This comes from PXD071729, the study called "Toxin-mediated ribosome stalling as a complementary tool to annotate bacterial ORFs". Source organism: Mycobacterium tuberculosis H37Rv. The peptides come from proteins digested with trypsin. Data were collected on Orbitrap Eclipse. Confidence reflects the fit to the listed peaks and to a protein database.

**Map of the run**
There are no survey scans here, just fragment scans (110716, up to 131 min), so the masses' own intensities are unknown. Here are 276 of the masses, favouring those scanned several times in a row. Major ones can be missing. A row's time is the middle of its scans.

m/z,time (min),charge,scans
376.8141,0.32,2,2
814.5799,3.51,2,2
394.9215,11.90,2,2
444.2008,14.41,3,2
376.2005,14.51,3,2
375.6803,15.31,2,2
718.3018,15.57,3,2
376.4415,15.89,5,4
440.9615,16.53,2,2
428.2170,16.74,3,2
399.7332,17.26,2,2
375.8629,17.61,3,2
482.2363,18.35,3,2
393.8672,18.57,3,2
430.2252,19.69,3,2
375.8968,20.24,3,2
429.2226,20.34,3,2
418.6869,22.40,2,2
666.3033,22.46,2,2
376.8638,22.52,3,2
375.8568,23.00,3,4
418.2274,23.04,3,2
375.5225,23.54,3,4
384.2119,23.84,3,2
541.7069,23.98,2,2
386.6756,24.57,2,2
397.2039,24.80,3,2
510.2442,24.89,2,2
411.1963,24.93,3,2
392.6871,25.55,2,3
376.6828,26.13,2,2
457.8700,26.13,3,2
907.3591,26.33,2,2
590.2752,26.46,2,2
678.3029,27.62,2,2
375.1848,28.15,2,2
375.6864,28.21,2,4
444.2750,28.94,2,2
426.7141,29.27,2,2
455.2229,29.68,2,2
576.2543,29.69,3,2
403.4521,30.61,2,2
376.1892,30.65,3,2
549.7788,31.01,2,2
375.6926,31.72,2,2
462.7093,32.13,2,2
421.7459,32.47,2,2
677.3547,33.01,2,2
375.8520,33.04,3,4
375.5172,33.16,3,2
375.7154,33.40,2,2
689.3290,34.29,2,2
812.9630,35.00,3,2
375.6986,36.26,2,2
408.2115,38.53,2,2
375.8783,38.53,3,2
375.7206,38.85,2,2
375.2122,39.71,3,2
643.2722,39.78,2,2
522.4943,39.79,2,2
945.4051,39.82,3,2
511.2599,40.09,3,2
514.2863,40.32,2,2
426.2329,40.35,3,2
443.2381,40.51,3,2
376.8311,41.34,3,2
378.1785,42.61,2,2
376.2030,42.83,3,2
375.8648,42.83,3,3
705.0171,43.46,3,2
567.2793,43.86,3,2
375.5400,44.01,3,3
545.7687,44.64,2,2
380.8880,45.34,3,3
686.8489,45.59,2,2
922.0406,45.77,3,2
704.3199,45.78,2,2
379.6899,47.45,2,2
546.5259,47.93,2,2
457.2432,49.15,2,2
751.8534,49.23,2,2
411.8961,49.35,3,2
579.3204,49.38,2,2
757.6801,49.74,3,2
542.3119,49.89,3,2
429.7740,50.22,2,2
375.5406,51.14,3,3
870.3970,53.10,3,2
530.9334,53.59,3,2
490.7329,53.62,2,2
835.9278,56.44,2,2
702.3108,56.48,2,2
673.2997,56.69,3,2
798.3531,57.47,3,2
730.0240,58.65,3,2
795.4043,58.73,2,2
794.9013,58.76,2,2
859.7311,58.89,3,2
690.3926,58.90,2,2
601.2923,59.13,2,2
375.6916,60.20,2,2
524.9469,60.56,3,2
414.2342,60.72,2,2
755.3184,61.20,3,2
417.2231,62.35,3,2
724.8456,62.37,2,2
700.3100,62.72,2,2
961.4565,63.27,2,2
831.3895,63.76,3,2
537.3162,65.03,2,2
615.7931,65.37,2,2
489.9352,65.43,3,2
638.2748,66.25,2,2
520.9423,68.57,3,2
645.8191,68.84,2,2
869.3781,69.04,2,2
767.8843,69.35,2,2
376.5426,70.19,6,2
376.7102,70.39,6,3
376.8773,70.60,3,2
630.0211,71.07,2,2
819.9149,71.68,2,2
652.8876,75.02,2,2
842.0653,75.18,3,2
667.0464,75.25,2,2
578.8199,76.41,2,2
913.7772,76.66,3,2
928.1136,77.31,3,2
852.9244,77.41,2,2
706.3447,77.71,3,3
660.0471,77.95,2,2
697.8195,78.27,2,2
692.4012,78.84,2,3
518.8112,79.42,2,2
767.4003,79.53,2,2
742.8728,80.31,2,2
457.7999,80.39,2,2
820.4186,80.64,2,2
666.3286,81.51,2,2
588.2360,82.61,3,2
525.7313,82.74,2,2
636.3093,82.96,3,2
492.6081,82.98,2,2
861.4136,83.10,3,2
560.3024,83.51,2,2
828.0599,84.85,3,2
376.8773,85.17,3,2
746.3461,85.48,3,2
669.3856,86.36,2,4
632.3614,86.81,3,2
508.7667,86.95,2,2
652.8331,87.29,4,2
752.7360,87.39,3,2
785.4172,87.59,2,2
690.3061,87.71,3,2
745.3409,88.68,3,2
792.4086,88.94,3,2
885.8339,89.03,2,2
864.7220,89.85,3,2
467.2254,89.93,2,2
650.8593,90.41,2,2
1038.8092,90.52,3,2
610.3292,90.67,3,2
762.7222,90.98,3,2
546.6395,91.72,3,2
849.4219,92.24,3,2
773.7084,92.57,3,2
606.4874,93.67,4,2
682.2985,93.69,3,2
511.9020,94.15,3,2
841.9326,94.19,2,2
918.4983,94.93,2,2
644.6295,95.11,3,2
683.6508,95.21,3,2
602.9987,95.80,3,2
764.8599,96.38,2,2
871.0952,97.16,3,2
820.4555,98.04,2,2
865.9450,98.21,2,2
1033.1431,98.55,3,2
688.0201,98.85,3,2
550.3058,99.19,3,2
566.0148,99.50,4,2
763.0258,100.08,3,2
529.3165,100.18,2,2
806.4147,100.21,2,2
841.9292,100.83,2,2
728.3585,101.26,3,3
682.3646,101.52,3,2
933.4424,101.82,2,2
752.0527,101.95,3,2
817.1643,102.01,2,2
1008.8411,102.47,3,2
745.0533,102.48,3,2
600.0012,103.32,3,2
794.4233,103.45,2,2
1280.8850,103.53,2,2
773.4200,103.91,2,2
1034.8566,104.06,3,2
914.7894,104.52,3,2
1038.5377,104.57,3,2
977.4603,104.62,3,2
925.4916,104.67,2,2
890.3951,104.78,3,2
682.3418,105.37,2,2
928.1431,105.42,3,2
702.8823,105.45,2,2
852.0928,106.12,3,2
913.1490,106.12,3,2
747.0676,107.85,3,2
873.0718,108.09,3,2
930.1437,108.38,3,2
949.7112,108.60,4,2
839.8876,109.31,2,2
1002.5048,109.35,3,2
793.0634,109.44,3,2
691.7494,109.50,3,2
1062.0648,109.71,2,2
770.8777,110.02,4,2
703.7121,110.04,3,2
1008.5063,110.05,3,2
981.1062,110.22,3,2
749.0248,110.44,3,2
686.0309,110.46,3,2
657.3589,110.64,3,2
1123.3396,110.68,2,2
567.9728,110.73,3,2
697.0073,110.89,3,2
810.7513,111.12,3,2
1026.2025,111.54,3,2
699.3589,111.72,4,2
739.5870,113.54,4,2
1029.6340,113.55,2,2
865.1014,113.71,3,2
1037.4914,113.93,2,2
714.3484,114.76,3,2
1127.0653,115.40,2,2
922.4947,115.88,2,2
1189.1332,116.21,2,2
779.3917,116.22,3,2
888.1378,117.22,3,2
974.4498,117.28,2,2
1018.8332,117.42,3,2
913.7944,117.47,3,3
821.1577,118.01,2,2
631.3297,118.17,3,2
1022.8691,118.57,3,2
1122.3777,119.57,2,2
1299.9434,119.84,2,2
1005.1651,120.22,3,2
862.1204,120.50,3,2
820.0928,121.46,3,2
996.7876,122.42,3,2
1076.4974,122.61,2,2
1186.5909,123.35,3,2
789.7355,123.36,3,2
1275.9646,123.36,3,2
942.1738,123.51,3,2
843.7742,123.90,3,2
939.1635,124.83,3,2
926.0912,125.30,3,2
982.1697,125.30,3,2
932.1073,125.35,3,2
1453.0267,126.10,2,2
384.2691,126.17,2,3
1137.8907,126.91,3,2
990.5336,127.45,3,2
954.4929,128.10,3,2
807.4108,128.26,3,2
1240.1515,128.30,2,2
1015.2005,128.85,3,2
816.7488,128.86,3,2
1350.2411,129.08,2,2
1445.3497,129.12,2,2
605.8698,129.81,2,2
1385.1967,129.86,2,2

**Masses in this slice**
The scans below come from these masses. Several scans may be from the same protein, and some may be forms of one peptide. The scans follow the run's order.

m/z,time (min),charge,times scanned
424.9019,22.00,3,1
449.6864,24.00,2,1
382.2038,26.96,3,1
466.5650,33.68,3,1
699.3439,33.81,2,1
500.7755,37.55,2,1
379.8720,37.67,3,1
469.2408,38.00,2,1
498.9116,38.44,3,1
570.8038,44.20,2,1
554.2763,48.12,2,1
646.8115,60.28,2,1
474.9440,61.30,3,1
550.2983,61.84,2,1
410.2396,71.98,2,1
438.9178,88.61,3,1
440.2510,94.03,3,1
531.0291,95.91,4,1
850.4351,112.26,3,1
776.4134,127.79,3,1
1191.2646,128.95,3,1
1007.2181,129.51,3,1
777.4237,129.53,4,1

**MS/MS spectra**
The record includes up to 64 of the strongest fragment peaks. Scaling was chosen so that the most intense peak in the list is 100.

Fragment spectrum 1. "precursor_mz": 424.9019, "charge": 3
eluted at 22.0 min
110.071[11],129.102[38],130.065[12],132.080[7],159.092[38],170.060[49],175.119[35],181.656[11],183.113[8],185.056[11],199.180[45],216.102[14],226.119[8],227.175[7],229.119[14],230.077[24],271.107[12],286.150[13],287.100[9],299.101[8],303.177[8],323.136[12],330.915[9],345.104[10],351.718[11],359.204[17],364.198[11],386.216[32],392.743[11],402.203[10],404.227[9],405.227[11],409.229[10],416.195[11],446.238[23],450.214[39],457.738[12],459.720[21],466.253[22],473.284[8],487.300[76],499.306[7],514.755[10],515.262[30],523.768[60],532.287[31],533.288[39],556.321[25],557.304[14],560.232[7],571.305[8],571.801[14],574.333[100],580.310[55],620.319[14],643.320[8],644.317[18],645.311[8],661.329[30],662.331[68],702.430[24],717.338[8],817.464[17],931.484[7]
Likeliest peptide: LLDNDKSPSRK
Reliability: 0.99
Fragment matches: y1-H2O+ 129.102; a2+ 199.180; b2+ 227.175; DND internal 345.104; y6++ 351.718; y7++ 409.229; y8-NH3++ 457.738; y8++ 466.253; y4+ 487.300; y9++ 523.768; y5-H2O+ 556.321; y5-NH3+ 557.304; y10-H2O++ 571.305; y10-NH3++ 571.801; y5+ 574.333; y10++ 580.310; y6+ 702.430; y7+ 817.464

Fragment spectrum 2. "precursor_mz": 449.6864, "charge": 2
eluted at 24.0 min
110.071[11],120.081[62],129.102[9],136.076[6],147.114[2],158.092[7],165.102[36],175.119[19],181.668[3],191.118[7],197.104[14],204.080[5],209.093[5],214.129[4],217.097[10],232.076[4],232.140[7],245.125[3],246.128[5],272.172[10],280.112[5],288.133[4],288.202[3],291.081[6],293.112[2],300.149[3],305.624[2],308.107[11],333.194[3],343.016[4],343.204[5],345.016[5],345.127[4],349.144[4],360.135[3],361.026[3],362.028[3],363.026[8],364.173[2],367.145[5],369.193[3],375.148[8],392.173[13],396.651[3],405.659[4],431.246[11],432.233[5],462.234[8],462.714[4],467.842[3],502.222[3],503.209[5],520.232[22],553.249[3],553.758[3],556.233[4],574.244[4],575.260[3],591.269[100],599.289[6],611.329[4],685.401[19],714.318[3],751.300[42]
Likeliest peptide: FC(cam)AQC(cam)GR
Reliability: 0.99
Fragment matches: imm F 120.081; y1-NH3+ 158.092; y1+ 175.119; C(cam)A-CO internal 204.080; y2-H2O+ 214.129; C(cam)A internal 232.076; y2+ 232.140; a2+ 280.112; b2+ 308.107; C(cam)AQ internal 360.135; y3-NH3+ 375.148; y3+ 392.173; y4-H2O+ 502.222; y4-NH3+ 503.209; y4+ 520.232; y5-NH3+ 574.244; y5+ 591.269; y6+ 751.300

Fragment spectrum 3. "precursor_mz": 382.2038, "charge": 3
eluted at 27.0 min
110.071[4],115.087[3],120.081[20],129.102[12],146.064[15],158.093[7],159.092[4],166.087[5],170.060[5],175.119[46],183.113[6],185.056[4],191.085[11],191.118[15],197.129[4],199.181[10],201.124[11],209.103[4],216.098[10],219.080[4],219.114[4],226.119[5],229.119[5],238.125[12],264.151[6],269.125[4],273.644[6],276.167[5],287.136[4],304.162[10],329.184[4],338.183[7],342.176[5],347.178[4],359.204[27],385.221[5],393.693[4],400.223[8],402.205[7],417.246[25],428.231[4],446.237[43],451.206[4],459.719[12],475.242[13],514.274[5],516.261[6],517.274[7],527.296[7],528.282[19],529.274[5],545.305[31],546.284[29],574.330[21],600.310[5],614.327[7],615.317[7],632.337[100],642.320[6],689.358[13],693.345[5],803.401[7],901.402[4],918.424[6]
Against scan 1, the neutral mass is about 128.09 Da lighter. Shifted by that mass, divided by the ion's charge: that scan's y4+ to 359.204 (y3+ here), y5+ to 446.237 (y4+ here), y6+ to 574.330 (y5+ here), y7+ to 689.358 (y6+ here), y8++ to 402.205 (y7++ here).
Likeliest peptide: LLDNDKSPSR
Reliability: 0.99
Fragment matches: y1-NH3+ 158.093; y1+ 175.119; a2+ 199.181; y3-NH3+ 342.176; y3+ 359.204; y7-NH3++ 393.693; KSPS internal 400.223; y7++ 402.205; y4-H2O+ 428.231; y4+ 446.237; y8-NH3++ 451.206; y8++ 459.719; y9++ 516.261; y5+ 574.330; y6+ 689.358; y7+ 803.401; y8-NH3+ 901.402; y8+ 918.424

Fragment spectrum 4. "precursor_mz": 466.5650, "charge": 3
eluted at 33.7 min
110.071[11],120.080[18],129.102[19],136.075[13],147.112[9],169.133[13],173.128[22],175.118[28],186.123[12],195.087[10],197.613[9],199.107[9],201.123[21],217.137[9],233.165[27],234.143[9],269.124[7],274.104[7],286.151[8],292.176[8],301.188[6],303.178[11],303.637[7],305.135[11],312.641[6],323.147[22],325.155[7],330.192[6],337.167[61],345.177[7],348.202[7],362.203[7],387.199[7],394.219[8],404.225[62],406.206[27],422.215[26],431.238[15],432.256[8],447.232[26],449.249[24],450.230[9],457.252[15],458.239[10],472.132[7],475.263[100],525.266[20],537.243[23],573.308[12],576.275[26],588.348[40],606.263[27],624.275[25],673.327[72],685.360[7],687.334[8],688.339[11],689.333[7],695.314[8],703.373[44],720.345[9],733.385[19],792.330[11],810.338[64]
Likeliest peptide: HGQVDSADLATQR
Reliability: 0.99
Fragment matches: imm H 110.071; y1+ 175.118; b2+ 195.087; b5++ 269.124; DSA internal 274.104; y2-NH3+ 286.151; y2+ 303.178; b6-H2O++ 303.637; b3-H2O+ 305.135; b6++ 312.641; b3+ 323.147; y3-NH3+ 387.199; a4+ 394.219; y3+ 404.225; b4+ 422.215; y4-H2O+ 457.252; y4-NH3+ 458.239; y4+ 475.263; b5+ 537.243; y5+ 588.348; b6-H2O+ 606.263; b6+ 624.275; y6-H2O+ 685.360; b7+ 695.314; y6+ 703.373; b8-H2O+ 792.330; b8+ 810.338

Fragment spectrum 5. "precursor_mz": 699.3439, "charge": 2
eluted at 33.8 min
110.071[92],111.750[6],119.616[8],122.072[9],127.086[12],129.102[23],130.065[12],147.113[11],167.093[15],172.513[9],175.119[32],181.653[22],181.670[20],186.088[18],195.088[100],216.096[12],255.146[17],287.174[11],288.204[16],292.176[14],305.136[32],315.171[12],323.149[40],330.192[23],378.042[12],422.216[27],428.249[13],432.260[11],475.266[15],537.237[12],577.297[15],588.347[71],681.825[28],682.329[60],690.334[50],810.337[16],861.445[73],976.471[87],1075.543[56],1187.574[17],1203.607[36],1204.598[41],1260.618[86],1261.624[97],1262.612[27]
The same neutral mass as scan 4, at another charge and at about the same time. The peaks in common include scan 4's b2+, b3+, b4+, b5+, b8+, y1+, y4+ and y5+.
Likeliest peptide: HGQVDSADLATQR
Reliability: 0.99
Fragment matches: imm H 110.071; a2+ 167.093; y1+ 175.119; GQ internal 186.088; b2+ 195.088; b3-H2O+ 305.136; b3+ 323.149; b4+ 422.216; y4+ 475.266; b5+ 537.237; y5+ 588.347; precursor-H2O++ 690.334; b8+ 810.337; y8+ 861.445; y9+ 976.471; y10+ 1075.543; y11+ 1203.607; y12+ 1260.618; y12+ iso1 1261.624

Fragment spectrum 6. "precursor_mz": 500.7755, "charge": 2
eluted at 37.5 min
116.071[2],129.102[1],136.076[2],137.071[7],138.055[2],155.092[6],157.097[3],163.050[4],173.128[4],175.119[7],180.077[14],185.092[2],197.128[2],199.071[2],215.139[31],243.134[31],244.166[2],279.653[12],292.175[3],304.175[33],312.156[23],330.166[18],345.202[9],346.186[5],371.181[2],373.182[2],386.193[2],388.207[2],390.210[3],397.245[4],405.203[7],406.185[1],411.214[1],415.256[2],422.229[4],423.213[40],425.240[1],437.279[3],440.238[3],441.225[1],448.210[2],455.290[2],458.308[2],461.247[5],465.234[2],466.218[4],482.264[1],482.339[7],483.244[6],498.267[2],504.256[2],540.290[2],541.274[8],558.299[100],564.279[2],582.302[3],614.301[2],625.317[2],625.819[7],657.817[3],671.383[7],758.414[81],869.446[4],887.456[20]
Likeliest peptide: IESLPASQR
Reliability: 0.99
Fragment matches: y1+ 175.119; a2+ 215.139; b2+ 243.134; y5++ 279.653; b3-H2O+ 312.156; b3+ 330.166; y3-NH3+ 373.182; y3+ 390.210; b4-H2O+ 425.240; y4+ 461.247; y5-H2O+ 540.290; y5-NH3+ 541.274; y5+ 558.299; y6+ 671.383; y7+ 758.414; y8-H2O+ 869.446; y8+ 887.456

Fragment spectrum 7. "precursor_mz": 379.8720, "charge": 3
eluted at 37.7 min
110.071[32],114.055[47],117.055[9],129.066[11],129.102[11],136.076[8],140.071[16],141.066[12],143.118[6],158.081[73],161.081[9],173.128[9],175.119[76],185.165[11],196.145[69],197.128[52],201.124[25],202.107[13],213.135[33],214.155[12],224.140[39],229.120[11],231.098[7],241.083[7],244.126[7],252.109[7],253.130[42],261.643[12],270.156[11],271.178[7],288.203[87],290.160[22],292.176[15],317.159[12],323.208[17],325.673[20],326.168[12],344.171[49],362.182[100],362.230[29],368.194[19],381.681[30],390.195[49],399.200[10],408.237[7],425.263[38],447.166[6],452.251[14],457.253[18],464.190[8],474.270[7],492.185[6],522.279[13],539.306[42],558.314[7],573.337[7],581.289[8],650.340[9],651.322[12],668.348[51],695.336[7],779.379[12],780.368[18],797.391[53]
Likeliest peptide: QLVEENHLR
Reliability: 0.99
Fragment matches: imm H 110.071; y1+ 175.119; VE-CO internal 201.124; y3++ 213.135; a2+ 214.155; b2-H2O+ 224.140; VE internal 229.120; NH internal 252.109; y4-NH3++ 261.643; y4++ 270.156; y2-NH3+ 271.178; y2+ 288.203; b3-H2O+ 323.208; y5-H2O++ 325.673; y5-NH3++ 326.168; y6-H2O++ 390.195; y6++ 399.200; y3-NH3+ 408.237; y3+ 425.263; b4-H2O+ 452.251; y4-NH3+ 522.279; y4+ 539.306; b5-H2O+ 581.289; y5-H2O+ 650.340; y5-NH3+ 651.322; y5+ 668.348; b6-H2O+ 695.336; y6-H2O+ 779.379; y6-NH3+ 780.368; y6+ 797.391

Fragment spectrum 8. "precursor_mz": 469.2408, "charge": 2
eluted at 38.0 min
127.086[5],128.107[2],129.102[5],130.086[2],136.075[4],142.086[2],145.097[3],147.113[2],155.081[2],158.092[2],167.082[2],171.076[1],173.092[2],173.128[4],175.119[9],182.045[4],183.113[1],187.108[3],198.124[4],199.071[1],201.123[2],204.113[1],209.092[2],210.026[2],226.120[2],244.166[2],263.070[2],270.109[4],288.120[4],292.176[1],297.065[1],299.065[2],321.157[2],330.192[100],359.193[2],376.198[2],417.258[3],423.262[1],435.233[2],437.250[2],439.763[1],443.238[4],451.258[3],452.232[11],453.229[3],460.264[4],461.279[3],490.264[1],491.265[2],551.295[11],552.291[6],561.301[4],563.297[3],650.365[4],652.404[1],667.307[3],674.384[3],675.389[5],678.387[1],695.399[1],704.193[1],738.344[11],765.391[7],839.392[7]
Likeliest peptide: ATDVVGGYR
Reliability: 0.99
Fragment matches: imm Y 136.075; a2+ 145.097; b2-H2O+ 155.081; y1-NH3+ 158.092; b2+ 173.092; y1+ 175.119; b3-H2O+ 270.109; b3+ 288.120; y2-NH3+ 321.157; y4+ 452.232; y5+ 551.295; y6+ 650.365; y7+ 765.391
Another precursor seems to contribute: VTADDVYR [z=2] - b2+ 201.123; y3+ 437.250; y5+ 667.307; y6+ 738.344; y7+ 839.392

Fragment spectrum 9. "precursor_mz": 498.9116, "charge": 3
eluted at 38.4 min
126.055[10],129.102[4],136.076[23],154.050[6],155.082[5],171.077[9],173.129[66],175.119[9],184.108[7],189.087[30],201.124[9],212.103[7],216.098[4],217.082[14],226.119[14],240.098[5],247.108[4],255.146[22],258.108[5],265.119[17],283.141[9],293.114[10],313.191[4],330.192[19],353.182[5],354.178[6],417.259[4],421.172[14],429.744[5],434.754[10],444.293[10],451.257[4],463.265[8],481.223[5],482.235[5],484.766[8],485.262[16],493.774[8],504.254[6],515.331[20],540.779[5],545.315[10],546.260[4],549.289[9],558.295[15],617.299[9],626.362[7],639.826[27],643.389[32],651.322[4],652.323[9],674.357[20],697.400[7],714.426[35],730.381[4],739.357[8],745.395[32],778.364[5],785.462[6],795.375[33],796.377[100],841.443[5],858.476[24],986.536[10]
Likeliest peptide: none found

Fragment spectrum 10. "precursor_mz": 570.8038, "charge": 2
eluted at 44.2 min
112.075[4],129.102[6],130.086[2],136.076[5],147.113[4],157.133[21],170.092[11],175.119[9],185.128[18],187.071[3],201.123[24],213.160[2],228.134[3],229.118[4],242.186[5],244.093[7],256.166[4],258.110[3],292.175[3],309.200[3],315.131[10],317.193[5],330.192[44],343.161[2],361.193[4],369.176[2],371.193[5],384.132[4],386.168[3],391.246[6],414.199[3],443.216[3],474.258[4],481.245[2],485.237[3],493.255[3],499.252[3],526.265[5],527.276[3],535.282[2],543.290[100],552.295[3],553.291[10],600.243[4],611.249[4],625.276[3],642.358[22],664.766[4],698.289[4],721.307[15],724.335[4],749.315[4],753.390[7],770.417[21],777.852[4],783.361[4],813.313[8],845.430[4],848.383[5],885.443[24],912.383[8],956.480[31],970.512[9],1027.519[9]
Likeliest peptide: LAADQVPEAAR
Reliability: 0.99
Fragment matches: a2+ 157.133; y1+ 175.119; b2+ 185.128; AD internal 187.071; QV internal 228.134; DQ internal 244.093; b3+ 256.166; AAD internal 258.110; ADQ internal 315.131; y3+ 317.193; DQV internal 343.161; PEAA internal 369.176; b4+ 371.193; AADQ internal 386.168; ADQV internal 414.199; b5-H2O+ 481.245; b5+ 499.252; y5-NH3+ 526.265; y5+ 543.290; y6+ 642.358; y7-NH3+ 753.390; y7+ 770.417; y8+ 885.443; y9+ 956.480; y10+ 1027.519

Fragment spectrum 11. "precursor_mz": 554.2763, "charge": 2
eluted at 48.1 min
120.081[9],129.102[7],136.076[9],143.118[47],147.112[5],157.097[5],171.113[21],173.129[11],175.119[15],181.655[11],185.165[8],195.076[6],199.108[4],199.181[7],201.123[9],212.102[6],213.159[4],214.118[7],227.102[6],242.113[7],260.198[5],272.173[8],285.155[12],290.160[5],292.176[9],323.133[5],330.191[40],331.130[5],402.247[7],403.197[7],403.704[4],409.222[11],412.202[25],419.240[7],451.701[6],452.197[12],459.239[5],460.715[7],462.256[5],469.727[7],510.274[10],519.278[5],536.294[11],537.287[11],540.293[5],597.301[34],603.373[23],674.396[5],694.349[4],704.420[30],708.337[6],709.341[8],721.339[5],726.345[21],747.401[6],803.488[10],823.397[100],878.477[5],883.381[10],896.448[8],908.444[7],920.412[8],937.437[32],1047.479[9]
Likeliest peptide: AVNPESTFSR
Reliability: 0.99
Fragment matches: imm F 120.081; a2+ 143.118; b2+ 171.113; y1+ 175.119; PE-CO internal 199.108; NP internal 212.102; VN internal 214.118; PE internal 227.102; b3+ 285.155; y7-H2O++ 403.197; y3+ 409.222; y7++ 412.202; y8-NH3++ 460.715; y4+ 510.274; y5+ 597.301; y6-H2O+ 708.337; y6+ 726.345; y7+ 823.397; y8-NH3+ 920.412; y8+ 937.437

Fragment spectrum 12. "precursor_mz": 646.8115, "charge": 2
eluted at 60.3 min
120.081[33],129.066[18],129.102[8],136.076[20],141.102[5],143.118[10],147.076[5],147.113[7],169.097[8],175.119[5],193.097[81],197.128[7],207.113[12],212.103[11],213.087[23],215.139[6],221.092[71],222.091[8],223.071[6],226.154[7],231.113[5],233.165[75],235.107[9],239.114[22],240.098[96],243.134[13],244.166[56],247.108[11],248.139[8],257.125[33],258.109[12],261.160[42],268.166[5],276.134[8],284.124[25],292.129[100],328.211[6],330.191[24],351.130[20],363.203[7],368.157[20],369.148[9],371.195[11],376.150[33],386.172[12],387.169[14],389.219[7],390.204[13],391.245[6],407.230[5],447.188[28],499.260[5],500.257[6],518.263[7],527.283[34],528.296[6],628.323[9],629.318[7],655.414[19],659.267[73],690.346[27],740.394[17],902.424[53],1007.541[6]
Likeliest peptide: GYAVPDYPADPK
Reliability: 0.99
Fragment matches: y1-H2O+ 129.102; imm Y 136.076; y1+ 147.113; a2+ 193.097; b2+ 221.092; y2-H2O+ 226.154; y2+ 244.166; AVP internal 268.166; PAD internal 284.124; b3+ 292.129; PDY internal 376.150; DYPA internal 447.188; y5+ 527.283; PDYPAD internal 659.267; y6+ 690.346; y8+ 902.424

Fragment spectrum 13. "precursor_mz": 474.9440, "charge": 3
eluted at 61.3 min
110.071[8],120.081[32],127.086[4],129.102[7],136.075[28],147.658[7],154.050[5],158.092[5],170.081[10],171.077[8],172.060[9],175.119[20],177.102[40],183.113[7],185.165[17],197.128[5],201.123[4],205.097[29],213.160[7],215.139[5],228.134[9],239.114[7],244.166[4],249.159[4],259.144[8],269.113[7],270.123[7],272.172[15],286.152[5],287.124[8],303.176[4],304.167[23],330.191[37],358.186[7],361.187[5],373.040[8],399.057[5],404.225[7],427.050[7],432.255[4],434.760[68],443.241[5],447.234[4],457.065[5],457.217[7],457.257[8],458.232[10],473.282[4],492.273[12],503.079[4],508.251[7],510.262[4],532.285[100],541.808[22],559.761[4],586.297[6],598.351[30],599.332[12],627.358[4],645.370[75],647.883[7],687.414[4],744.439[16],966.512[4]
Likeliest peptide: GAVLVDIRPQAQR
Reliability: 0.99
Fragment matches: y1-NH3+ 158.092; y1+ 175.119; b3+ 228.134; y2-NH3+ 286.152; y2+ 303.176; y11+++ 432.255; y7++ 434.760; y8++ 492.273; y9++ 541.808; y10++ 598.351; y5+ 599.332; y11++ 647.883; y8-NH3+ 966.512
Another precursor seems to contribute: GFVLGATAGR [z=2] - b2+ 205.097; b3+ 304.167; y4+ 404.225; y6+ 532.285; y7+ 645.370; y8+ 744.439

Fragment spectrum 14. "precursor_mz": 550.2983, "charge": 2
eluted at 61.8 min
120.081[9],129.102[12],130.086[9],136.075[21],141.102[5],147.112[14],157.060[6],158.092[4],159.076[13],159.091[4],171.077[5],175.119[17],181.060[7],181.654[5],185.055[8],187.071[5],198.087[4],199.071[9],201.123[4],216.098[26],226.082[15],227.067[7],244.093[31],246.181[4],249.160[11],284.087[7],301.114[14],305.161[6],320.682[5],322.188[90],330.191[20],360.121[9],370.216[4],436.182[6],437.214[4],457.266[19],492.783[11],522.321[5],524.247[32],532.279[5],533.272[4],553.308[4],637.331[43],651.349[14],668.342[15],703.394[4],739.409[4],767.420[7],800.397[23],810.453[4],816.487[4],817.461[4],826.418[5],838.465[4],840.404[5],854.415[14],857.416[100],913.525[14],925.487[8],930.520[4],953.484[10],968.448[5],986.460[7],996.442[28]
Likeliest peptide: DAPIRDWVK
Reliability: 0.99
Fragment matches: y1-H2O+ 129.102; y1-NH3+ 130.086; y1+ 147.112; a2+ 159.076; imm W 159.091; b2+ 187.071; y2+ 246.181; y7++ 457.266; y8++ 492.783; b5+ 553.308; b6+ 668.342; y5+ 703.394; a7+ 826.418; b7+ 854.415; y7+ 913.525; a8+ 925.487; b8+ 953.484
Another precursor seems to contribute: NEGYISDFR [z=2] - y1+ 175.119; b2+ 244.093; b3+ 301.114; y2+ 322.188; y3+ 437.214; y4+ 524.247; y5+ 637.331; y6+ 800.397; y7+ 857.416; y8+ 986.460

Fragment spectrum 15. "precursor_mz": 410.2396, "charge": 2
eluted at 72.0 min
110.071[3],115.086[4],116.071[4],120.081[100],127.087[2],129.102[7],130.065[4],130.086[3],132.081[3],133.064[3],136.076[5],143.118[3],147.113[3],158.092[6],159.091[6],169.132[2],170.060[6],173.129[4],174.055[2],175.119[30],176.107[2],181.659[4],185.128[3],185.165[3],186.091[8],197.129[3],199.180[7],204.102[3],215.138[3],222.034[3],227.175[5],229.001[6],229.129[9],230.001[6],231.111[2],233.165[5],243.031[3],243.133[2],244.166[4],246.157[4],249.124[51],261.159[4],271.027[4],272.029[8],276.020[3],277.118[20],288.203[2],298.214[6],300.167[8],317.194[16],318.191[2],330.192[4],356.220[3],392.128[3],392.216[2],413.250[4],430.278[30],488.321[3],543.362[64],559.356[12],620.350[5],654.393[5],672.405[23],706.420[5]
Likeliest peptide: FELLAAR
Reliability: 0.99
Fragment matches: imm F 120.081; y1-NH3+ 158.092; y1+ 175.119; LA internal 185.128; LL-CO internal 199.180; EL-CO internal 215.138; LL internal 227.175; y2-NH3+ 229.129; EL internal 243.133; y2+ 246.157; a2+ 249.124; b2+ 277.118; LLA internal 298.214; y3-NH3+ 300.167; y3+ 317.194; ELL internal 356.220; y4-NH3+ 413.250; y4+ 430.278; y5+ 543.362; y6-H2O+ 654.393; y6+ 672.405

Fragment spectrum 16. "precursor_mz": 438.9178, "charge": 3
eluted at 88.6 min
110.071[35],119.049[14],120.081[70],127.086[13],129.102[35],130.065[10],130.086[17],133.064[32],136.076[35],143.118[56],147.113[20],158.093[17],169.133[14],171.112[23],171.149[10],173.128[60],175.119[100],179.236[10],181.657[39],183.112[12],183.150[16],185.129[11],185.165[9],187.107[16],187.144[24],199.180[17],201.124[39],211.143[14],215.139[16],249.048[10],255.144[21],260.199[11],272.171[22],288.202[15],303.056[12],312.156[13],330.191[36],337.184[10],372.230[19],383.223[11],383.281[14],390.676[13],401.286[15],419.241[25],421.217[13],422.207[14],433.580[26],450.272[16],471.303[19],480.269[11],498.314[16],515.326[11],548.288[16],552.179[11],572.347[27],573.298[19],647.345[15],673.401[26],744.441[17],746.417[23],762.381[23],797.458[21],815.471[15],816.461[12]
Likeliest peptide: GLDTIAATGNILR
Reliability: 0.99
Fragment matches: a2+ 143.118; y1-NH3+ 158.093; b2+ 171.112; y1+ 175.119; y2+ 288.202; y3+ 401.286; y4+ 515.326; y5+ 572.347; y6+ 673.401; y7+ 744.441; y8-H2O+ 797.458; y8+ 815.471

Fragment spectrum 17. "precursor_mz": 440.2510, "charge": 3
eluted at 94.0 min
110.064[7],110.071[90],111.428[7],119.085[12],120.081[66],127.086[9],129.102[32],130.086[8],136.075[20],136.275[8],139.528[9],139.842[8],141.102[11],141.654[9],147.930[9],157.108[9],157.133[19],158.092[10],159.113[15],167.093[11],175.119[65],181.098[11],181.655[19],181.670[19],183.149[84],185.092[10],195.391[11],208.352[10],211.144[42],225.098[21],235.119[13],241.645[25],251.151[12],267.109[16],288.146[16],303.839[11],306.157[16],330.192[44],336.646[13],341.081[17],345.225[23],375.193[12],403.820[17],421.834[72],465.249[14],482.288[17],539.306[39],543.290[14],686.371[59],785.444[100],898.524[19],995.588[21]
Likeliest peptide: VSHPIVFGHAVR
Reliability: 0.99
Fragment matches: imm H 110.071; imm F 120.081; y1-H2O+ 157.108; y1-NH3+ 158.092; a2+ 159.113; y1+ 175.119; PI-CO internal 183.149; PI internal 211.144; SH internal 225.098; HP internal 235.119; y4++ 241.645; b3-H2O+ 306.157; y3+ 345.225; y4-NH3+ 465.249; y4+ 482.288; y5+ 539.306; y6+ 686.371; y7+ 785.444; y8+ 898.524; y9+ 995.588

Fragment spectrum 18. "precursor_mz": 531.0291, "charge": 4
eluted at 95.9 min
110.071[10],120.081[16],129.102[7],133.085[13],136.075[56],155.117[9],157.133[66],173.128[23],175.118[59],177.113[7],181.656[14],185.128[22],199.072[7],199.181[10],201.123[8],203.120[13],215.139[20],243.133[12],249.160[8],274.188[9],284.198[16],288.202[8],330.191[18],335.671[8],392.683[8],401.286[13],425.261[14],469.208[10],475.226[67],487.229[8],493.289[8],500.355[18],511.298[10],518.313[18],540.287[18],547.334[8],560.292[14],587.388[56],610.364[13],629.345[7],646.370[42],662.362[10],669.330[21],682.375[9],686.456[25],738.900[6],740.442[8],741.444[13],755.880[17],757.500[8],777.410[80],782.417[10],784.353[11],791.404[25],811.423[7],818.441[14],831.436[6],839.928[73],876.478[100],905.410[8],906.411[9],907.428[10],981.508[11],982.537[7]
Against scan 6, this peptide measures about 1120.55 Da heavier. The peaks in common include that scan's b2+ and y1+. Shifted by that mass, divided by the ion's charge: that scan's y5++ to 839.928 (y14++ here).
Likeliest peptide: IESLPASQRDEIIEDLHR
Reliability: 0.99
Fragment matches: imm H 110.071; y1+ 175.118; a2+ 215.139; b2+ 243.133; y3+ 425.261; SQRD internal 487.229; y4+ 540.287; y14+++ 560.292; y5+ 669.330; y12++ 755.880; y6+ 782.417; b14++ 791.404; y14++ 839.928; b9+ 982.537
Another precursor seems to contribute: AIVMQMLVR [z=2] - b2+ 185.128; y2+ 274.188; b3+ 284.198; y4+ 518.313; y5+ 646.370; y6+ 777.410; y7+ 876.478

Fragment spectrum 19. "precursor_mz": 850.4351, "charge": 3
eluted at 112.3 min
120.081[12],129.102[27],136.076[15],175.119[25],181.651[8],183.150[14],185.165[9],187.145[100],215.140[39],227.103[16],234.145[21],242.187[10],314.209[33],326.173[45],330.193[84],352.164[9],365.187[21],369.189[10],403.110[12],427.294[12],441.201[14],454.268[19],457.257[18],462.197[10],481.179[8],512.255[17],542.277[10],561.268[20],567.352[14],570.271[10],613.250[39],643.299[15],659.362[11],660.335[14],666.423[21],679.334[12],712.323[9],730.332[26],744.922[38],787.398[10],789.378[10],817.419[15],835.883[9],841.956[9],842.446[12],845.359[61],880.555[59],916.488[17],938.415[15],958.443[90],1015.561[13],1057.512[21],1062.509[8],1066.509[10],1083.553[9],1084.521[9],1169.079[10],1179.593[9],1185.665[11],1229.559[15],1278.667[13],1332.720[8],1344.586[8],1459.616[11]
Likeliest peptide: TIVLKPEVPLDDGDVIDSMFMSK
Reliability: 0.99
Fragment matches: imm F 120.081; y1-H2O+ 129.102; a2+ 187.145; b2+ 215.140; PE internal 227.103; y2+ 234.145; LK internal 242.187; b3+ 314.209; PEV internal 326.173; y3+ 365.187; DDGD internal 403.110; b4+ 427.294; PLDD internal 441.201; KPEV internal 454.268; DSMF internal 481.179; y4+ 512.255; PLDDGD internal 613.250; y5+ 643.299; y6-H2O+ 712.323; y6+ 730.332; y7+ 845.359; b8+ 880.555; y8+ 958.443; y9+ 1057.512; y11+ 1229.559; y12+ 1344.586; y13+ 1459.616

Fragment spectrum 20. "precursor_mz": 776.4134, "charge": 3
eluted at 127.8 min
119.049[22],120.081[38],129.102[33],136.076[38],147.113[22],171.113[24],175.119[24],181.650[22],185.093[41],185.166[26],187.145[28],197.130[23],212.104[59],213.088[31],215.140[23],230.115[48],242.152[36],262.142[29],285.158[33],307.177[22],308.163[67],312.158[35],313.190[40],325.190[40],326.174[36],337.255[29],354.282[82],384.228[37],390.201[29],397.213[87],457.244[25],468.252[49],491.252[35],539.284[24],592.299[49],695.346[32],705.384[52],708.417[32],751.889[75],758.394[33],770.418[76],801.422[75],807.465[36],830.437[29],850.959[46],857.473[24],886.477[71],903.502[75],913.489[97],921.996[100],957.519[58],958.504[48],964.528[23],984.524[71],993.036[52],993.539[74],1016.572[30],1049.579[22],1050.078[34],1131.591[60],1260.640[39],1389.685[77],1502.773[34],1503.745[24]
Likeliest peptide: QTIAAAAVVLEEFAHALTTGADK
Reliability: 0.99
Fragment matches: imm F 120.081; y1-H2O+ 129.102; y1+ 147.113; AV internal 171.113; TI-CO internal 187.145; TI-H2O internal 197.130; b2-H2O+ 212.104; b2-NH3+ 213.088; TI internal 215.140; b2+ 230.115; AAV internal 242.152; y2+ 262.142; AAAA internal 285.158; AAAV internal 313.190; b3-H2O+ 325.190; b3-NH3+ 326.174; y4+ 390.201; b4-NH3+ 397.213; y9++ 457.244; b5-NH3+ 468.252; y5+ 491.252; b6-NH3+ 539.284; y6+ 592.299; y13++ 695.346; y7+ 705.384; b8-H2O+ 708.417; y14++ 751.889; precursor-H2O+++ 770.418; y15++ 801.422; y16++ 850.959; y17++ 886.477; y9+ 913.489; y18++ 921.996; y19++ 957.519; y10+ 984.524; y20++ 993.036; y20++ iso1 993.539; y21++ 1049.579; y21++ iso1 1050.078; y11+ 1131.591; y12+ 1260.640; y13+ 1389.685; y14+ 1502.773

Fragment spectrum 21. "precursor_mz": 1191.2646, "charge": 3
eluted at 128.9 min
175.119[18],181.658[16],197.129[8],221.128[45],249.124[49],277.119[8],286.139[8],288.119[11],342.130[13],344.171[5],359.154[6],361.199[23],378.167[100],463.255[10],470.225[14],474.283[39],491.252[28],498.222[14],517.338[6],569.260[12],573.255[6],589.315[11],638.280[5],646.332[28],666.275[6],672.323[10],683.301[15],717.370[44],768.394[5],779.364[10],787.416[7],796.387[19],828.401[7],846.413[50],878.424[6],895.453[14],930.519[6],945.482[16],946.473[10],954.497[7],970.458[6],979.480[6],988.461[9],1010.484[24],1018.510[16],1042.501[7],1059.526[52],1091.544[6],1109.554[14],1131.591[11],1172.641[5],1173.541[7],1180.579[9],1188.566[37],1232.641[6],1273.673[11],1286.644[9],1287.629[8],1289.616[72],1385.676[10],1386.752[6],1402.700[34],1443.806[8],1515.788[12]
Likeliest peptide: TFEIPEDGVANIVDVATGEVLLTENVEAGDIWR
Reliability: 0.99
Fragment matches: y1+ 175.119; a2+ 221.128; b2+ 249.124; FE internal 277.119; DVA internal 286.139; TGE internal 288.119; PED internal 342.130; y2-NH3+ 344.171; y2+ 361.199; b3+ 378.167; a4+ 463.255; y3+ 474.283; b4+ 491.252; PEDGV internal 498.222; PEDGVA internal 569.260; y4+ 589.315; y5+ 646.332; y6+ 717.370; y7-H2O+ 828.401; y7+ 846.413; y8+ 945.482; b9-H2O+ 970.458; b9+ 988.461; y9-NH3+ 1042.501; y9+ 1059.526; b11+ 1173.541; y10+ 1188.566; y11+ 1289.616; y12+ 1402.700; y13+ 1515.788
Another precursor seems to contribute: KAM(ox)LQDMAILTGGQVISEEVGLTLENADLSLLGK [z=3] - y5+ 517.338; b9+ 1018.510; b10+ 1131.591; b11+ 1232.641; y14+ 1443.806

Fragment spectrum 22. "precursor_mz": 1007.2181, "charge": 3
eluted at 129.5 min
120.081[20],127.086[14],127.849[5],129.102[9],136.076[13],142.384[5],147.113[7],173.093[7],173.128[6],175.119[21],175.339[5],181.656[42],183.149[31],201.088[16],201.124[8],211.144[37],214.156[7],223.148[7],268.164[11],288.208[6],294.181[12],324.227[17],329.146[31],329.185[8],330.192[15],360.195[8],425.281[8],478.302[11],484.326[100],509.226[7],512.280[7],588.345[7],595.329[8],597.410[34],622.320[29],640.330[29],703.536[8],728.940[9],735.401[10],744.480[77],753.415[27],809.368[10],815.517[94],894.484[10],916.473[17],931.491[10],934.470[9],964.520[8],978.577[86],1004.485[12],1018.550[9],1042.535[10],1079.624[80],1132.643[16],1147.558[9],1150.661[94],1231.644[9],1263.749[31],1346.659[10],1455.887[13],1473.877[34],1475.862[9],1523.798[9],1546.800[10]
Likeliest peptide: AEQPTIIYTLTDEAPLLATYAFLPIVR
Reliability: 0.99
Fragment matches: imm F 120.081; imm Y 136.076; a2+ 173.093; y1+ 175.119; PL-CO internal 183.149; b2+ 201.088; PL internal 211.144; PLL internal 324.227; b3+ 329.146; y4+ 484.326; y5+ 597.410; b6-H2O+ 622.320; b6+ 640.330; y13-NH3++ 728.940; b7-H2O+ 735.401; y6+ 744.480; b7+ 753.415; y7+ 815.517; b8+ 916.473; y8+ 978.577; y9+ 1079.624; y10-H2O+ 1132.643; y10+ 1150.661; b11+ 1231.644; y11+ 1263.749; y13-H2O+ 1455.887; y13+ 1473.877

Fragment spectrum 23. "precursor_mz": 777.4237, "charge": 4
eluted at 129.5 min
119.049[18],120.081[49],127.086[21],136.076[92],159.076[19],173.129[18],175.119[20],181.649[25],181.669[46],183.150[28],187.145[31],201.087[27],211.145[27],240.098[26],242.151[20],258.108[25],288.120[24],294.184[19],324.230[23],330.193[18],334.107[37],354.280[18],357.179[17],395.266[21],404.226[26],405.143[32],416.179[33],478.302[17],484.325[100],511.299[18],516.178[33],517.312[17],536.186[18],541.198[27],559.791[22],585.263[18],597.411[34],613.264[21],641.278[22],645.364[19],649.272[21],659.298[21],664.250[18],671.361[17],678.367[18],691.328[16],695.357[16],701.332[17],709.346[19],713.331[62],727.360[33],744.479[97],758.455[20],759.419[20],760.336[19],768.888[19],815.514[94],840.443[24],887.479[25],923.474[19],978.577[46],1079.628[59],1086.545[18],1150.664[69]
Relative to scan 22, this peptide measures about 87.03 Da heavier. The peaks in common include that scan's y1+, y4+, y5+, y6+, y7+, y8+, y9+ and y10+. Shifted by that mass: scan 22's b2+ to 288.120 (b3+ here), b3+ to 416.179 (b4+ here), b6+ to 727.360 (b7+ here), b7+ to 840.443 (b8+ here).
Likeliest peptide: SAEQPTIIYTLTDEAPLLATYAFLPIVR
Reliability: 0.90
Fragment matches: imm F 120.081; imm Y 136.076; b2+ 159.076; y1+ 175.119; PL-CO internal 183.150; AE internal 201.087; PL internal 211.145; EQ-H2O internal 240.098; EQ internal 258.108; b3+ 288.120; PLL internal 324.230; APLL internal 395.266; b4+ 416.179; y4+ 484.325; y5+ 597.411; b7-H2O+ 709.346; b7+ 727.360; y6+ 744.479; y7+ 815.514; b8+ 840.443; y8+ 978.577; y9+ 1079.628; b10-H2O+ 1086.545; y10+ 1150.664

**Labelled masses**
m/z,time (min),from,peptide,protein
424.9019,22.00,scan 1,LLDNDKSPSRK,icd-2
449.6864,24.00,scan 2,FC(cam)AQC(cam)GR,bsaP
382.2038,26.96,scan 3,LLDNDKSPSR,icd-2
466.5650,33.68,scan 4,HGQVDSADLATQR,bsaP
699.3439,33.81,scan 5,HGQVDSADLATQR,bsaP
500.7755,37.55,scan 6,IESLPASQR,icd-2
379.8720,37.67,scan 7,QLVEENHLR,icd-2
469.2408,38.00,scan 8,ATDVVGGYR,Rhodanese domain-containing protein (O53414)
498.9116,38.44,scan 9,unknown,-
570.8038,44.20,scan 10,LAADQVPEAAR,Rhodanese domain-containing protein (O53414)
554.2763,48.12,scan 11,AVNPESTFSR,icd-2
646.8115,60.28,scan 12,GYAVPDYPADPK,icd-2
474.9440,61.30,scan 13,GAVLVDIRPQAQR,Rhodanese domain-containing protein (O53414)
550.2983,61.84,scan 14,DAPIRDWVK,icd-2
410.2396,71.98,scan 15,FELLAAR,truB
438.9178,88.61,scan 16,GLDTIAATGNILR,icd-2
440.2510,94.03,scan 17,VSHPIVFGHAVR,icd-2
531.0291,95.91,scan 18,IESLPASQRDEIIEDLHR,icd-2
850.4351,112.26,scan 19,TIVLKPEVPLDDGDVIDSMFMSK,icd-2
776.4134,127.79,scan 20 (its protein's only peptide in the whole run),QTIAAAAVVLEEFAHALTTGADK,PE25 (rests on one peptide)
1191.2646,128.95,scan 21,TFEIPEDGVANIVDVATGEVLLTENVEAGDIWR,icd-2
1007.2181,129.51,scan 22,AEQPTIIYTLTDEAPLLATYAFLPIVR,icd-2
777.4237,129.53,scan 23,SAEQPTIIYTLTDEAPLLATYAFLPIVR,icd-2

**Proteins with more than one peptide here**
- Scans 1, 3, 6, 7, 11, 12, 14, 16, 17, 18, 19, 21, 22 and 23: 14 peptides of Isocitrate dehydrogenase [NADP] 2 (icd-2, O53611). These scans cover residues 2-29, 106-117, 209-231, 263-274, 306-323, 377-386, 428-460, 466-474, 538-550, 595-603 and 643-653 of its 745 residues.
- Scans 2, 4 and 5: 2 peptides of Biotin synthase auxiliary protein (bsaP, P9WLT7). These scans cover residues 43-49 and 67-79 of its 79 residues.
- Scans 8, 10 and 13: 3 peptides of Rhodanese domain-containing protein (Rv1066, O53414). These scans cover residues 18-28, 30-42 and 106-114 of its 131 residues.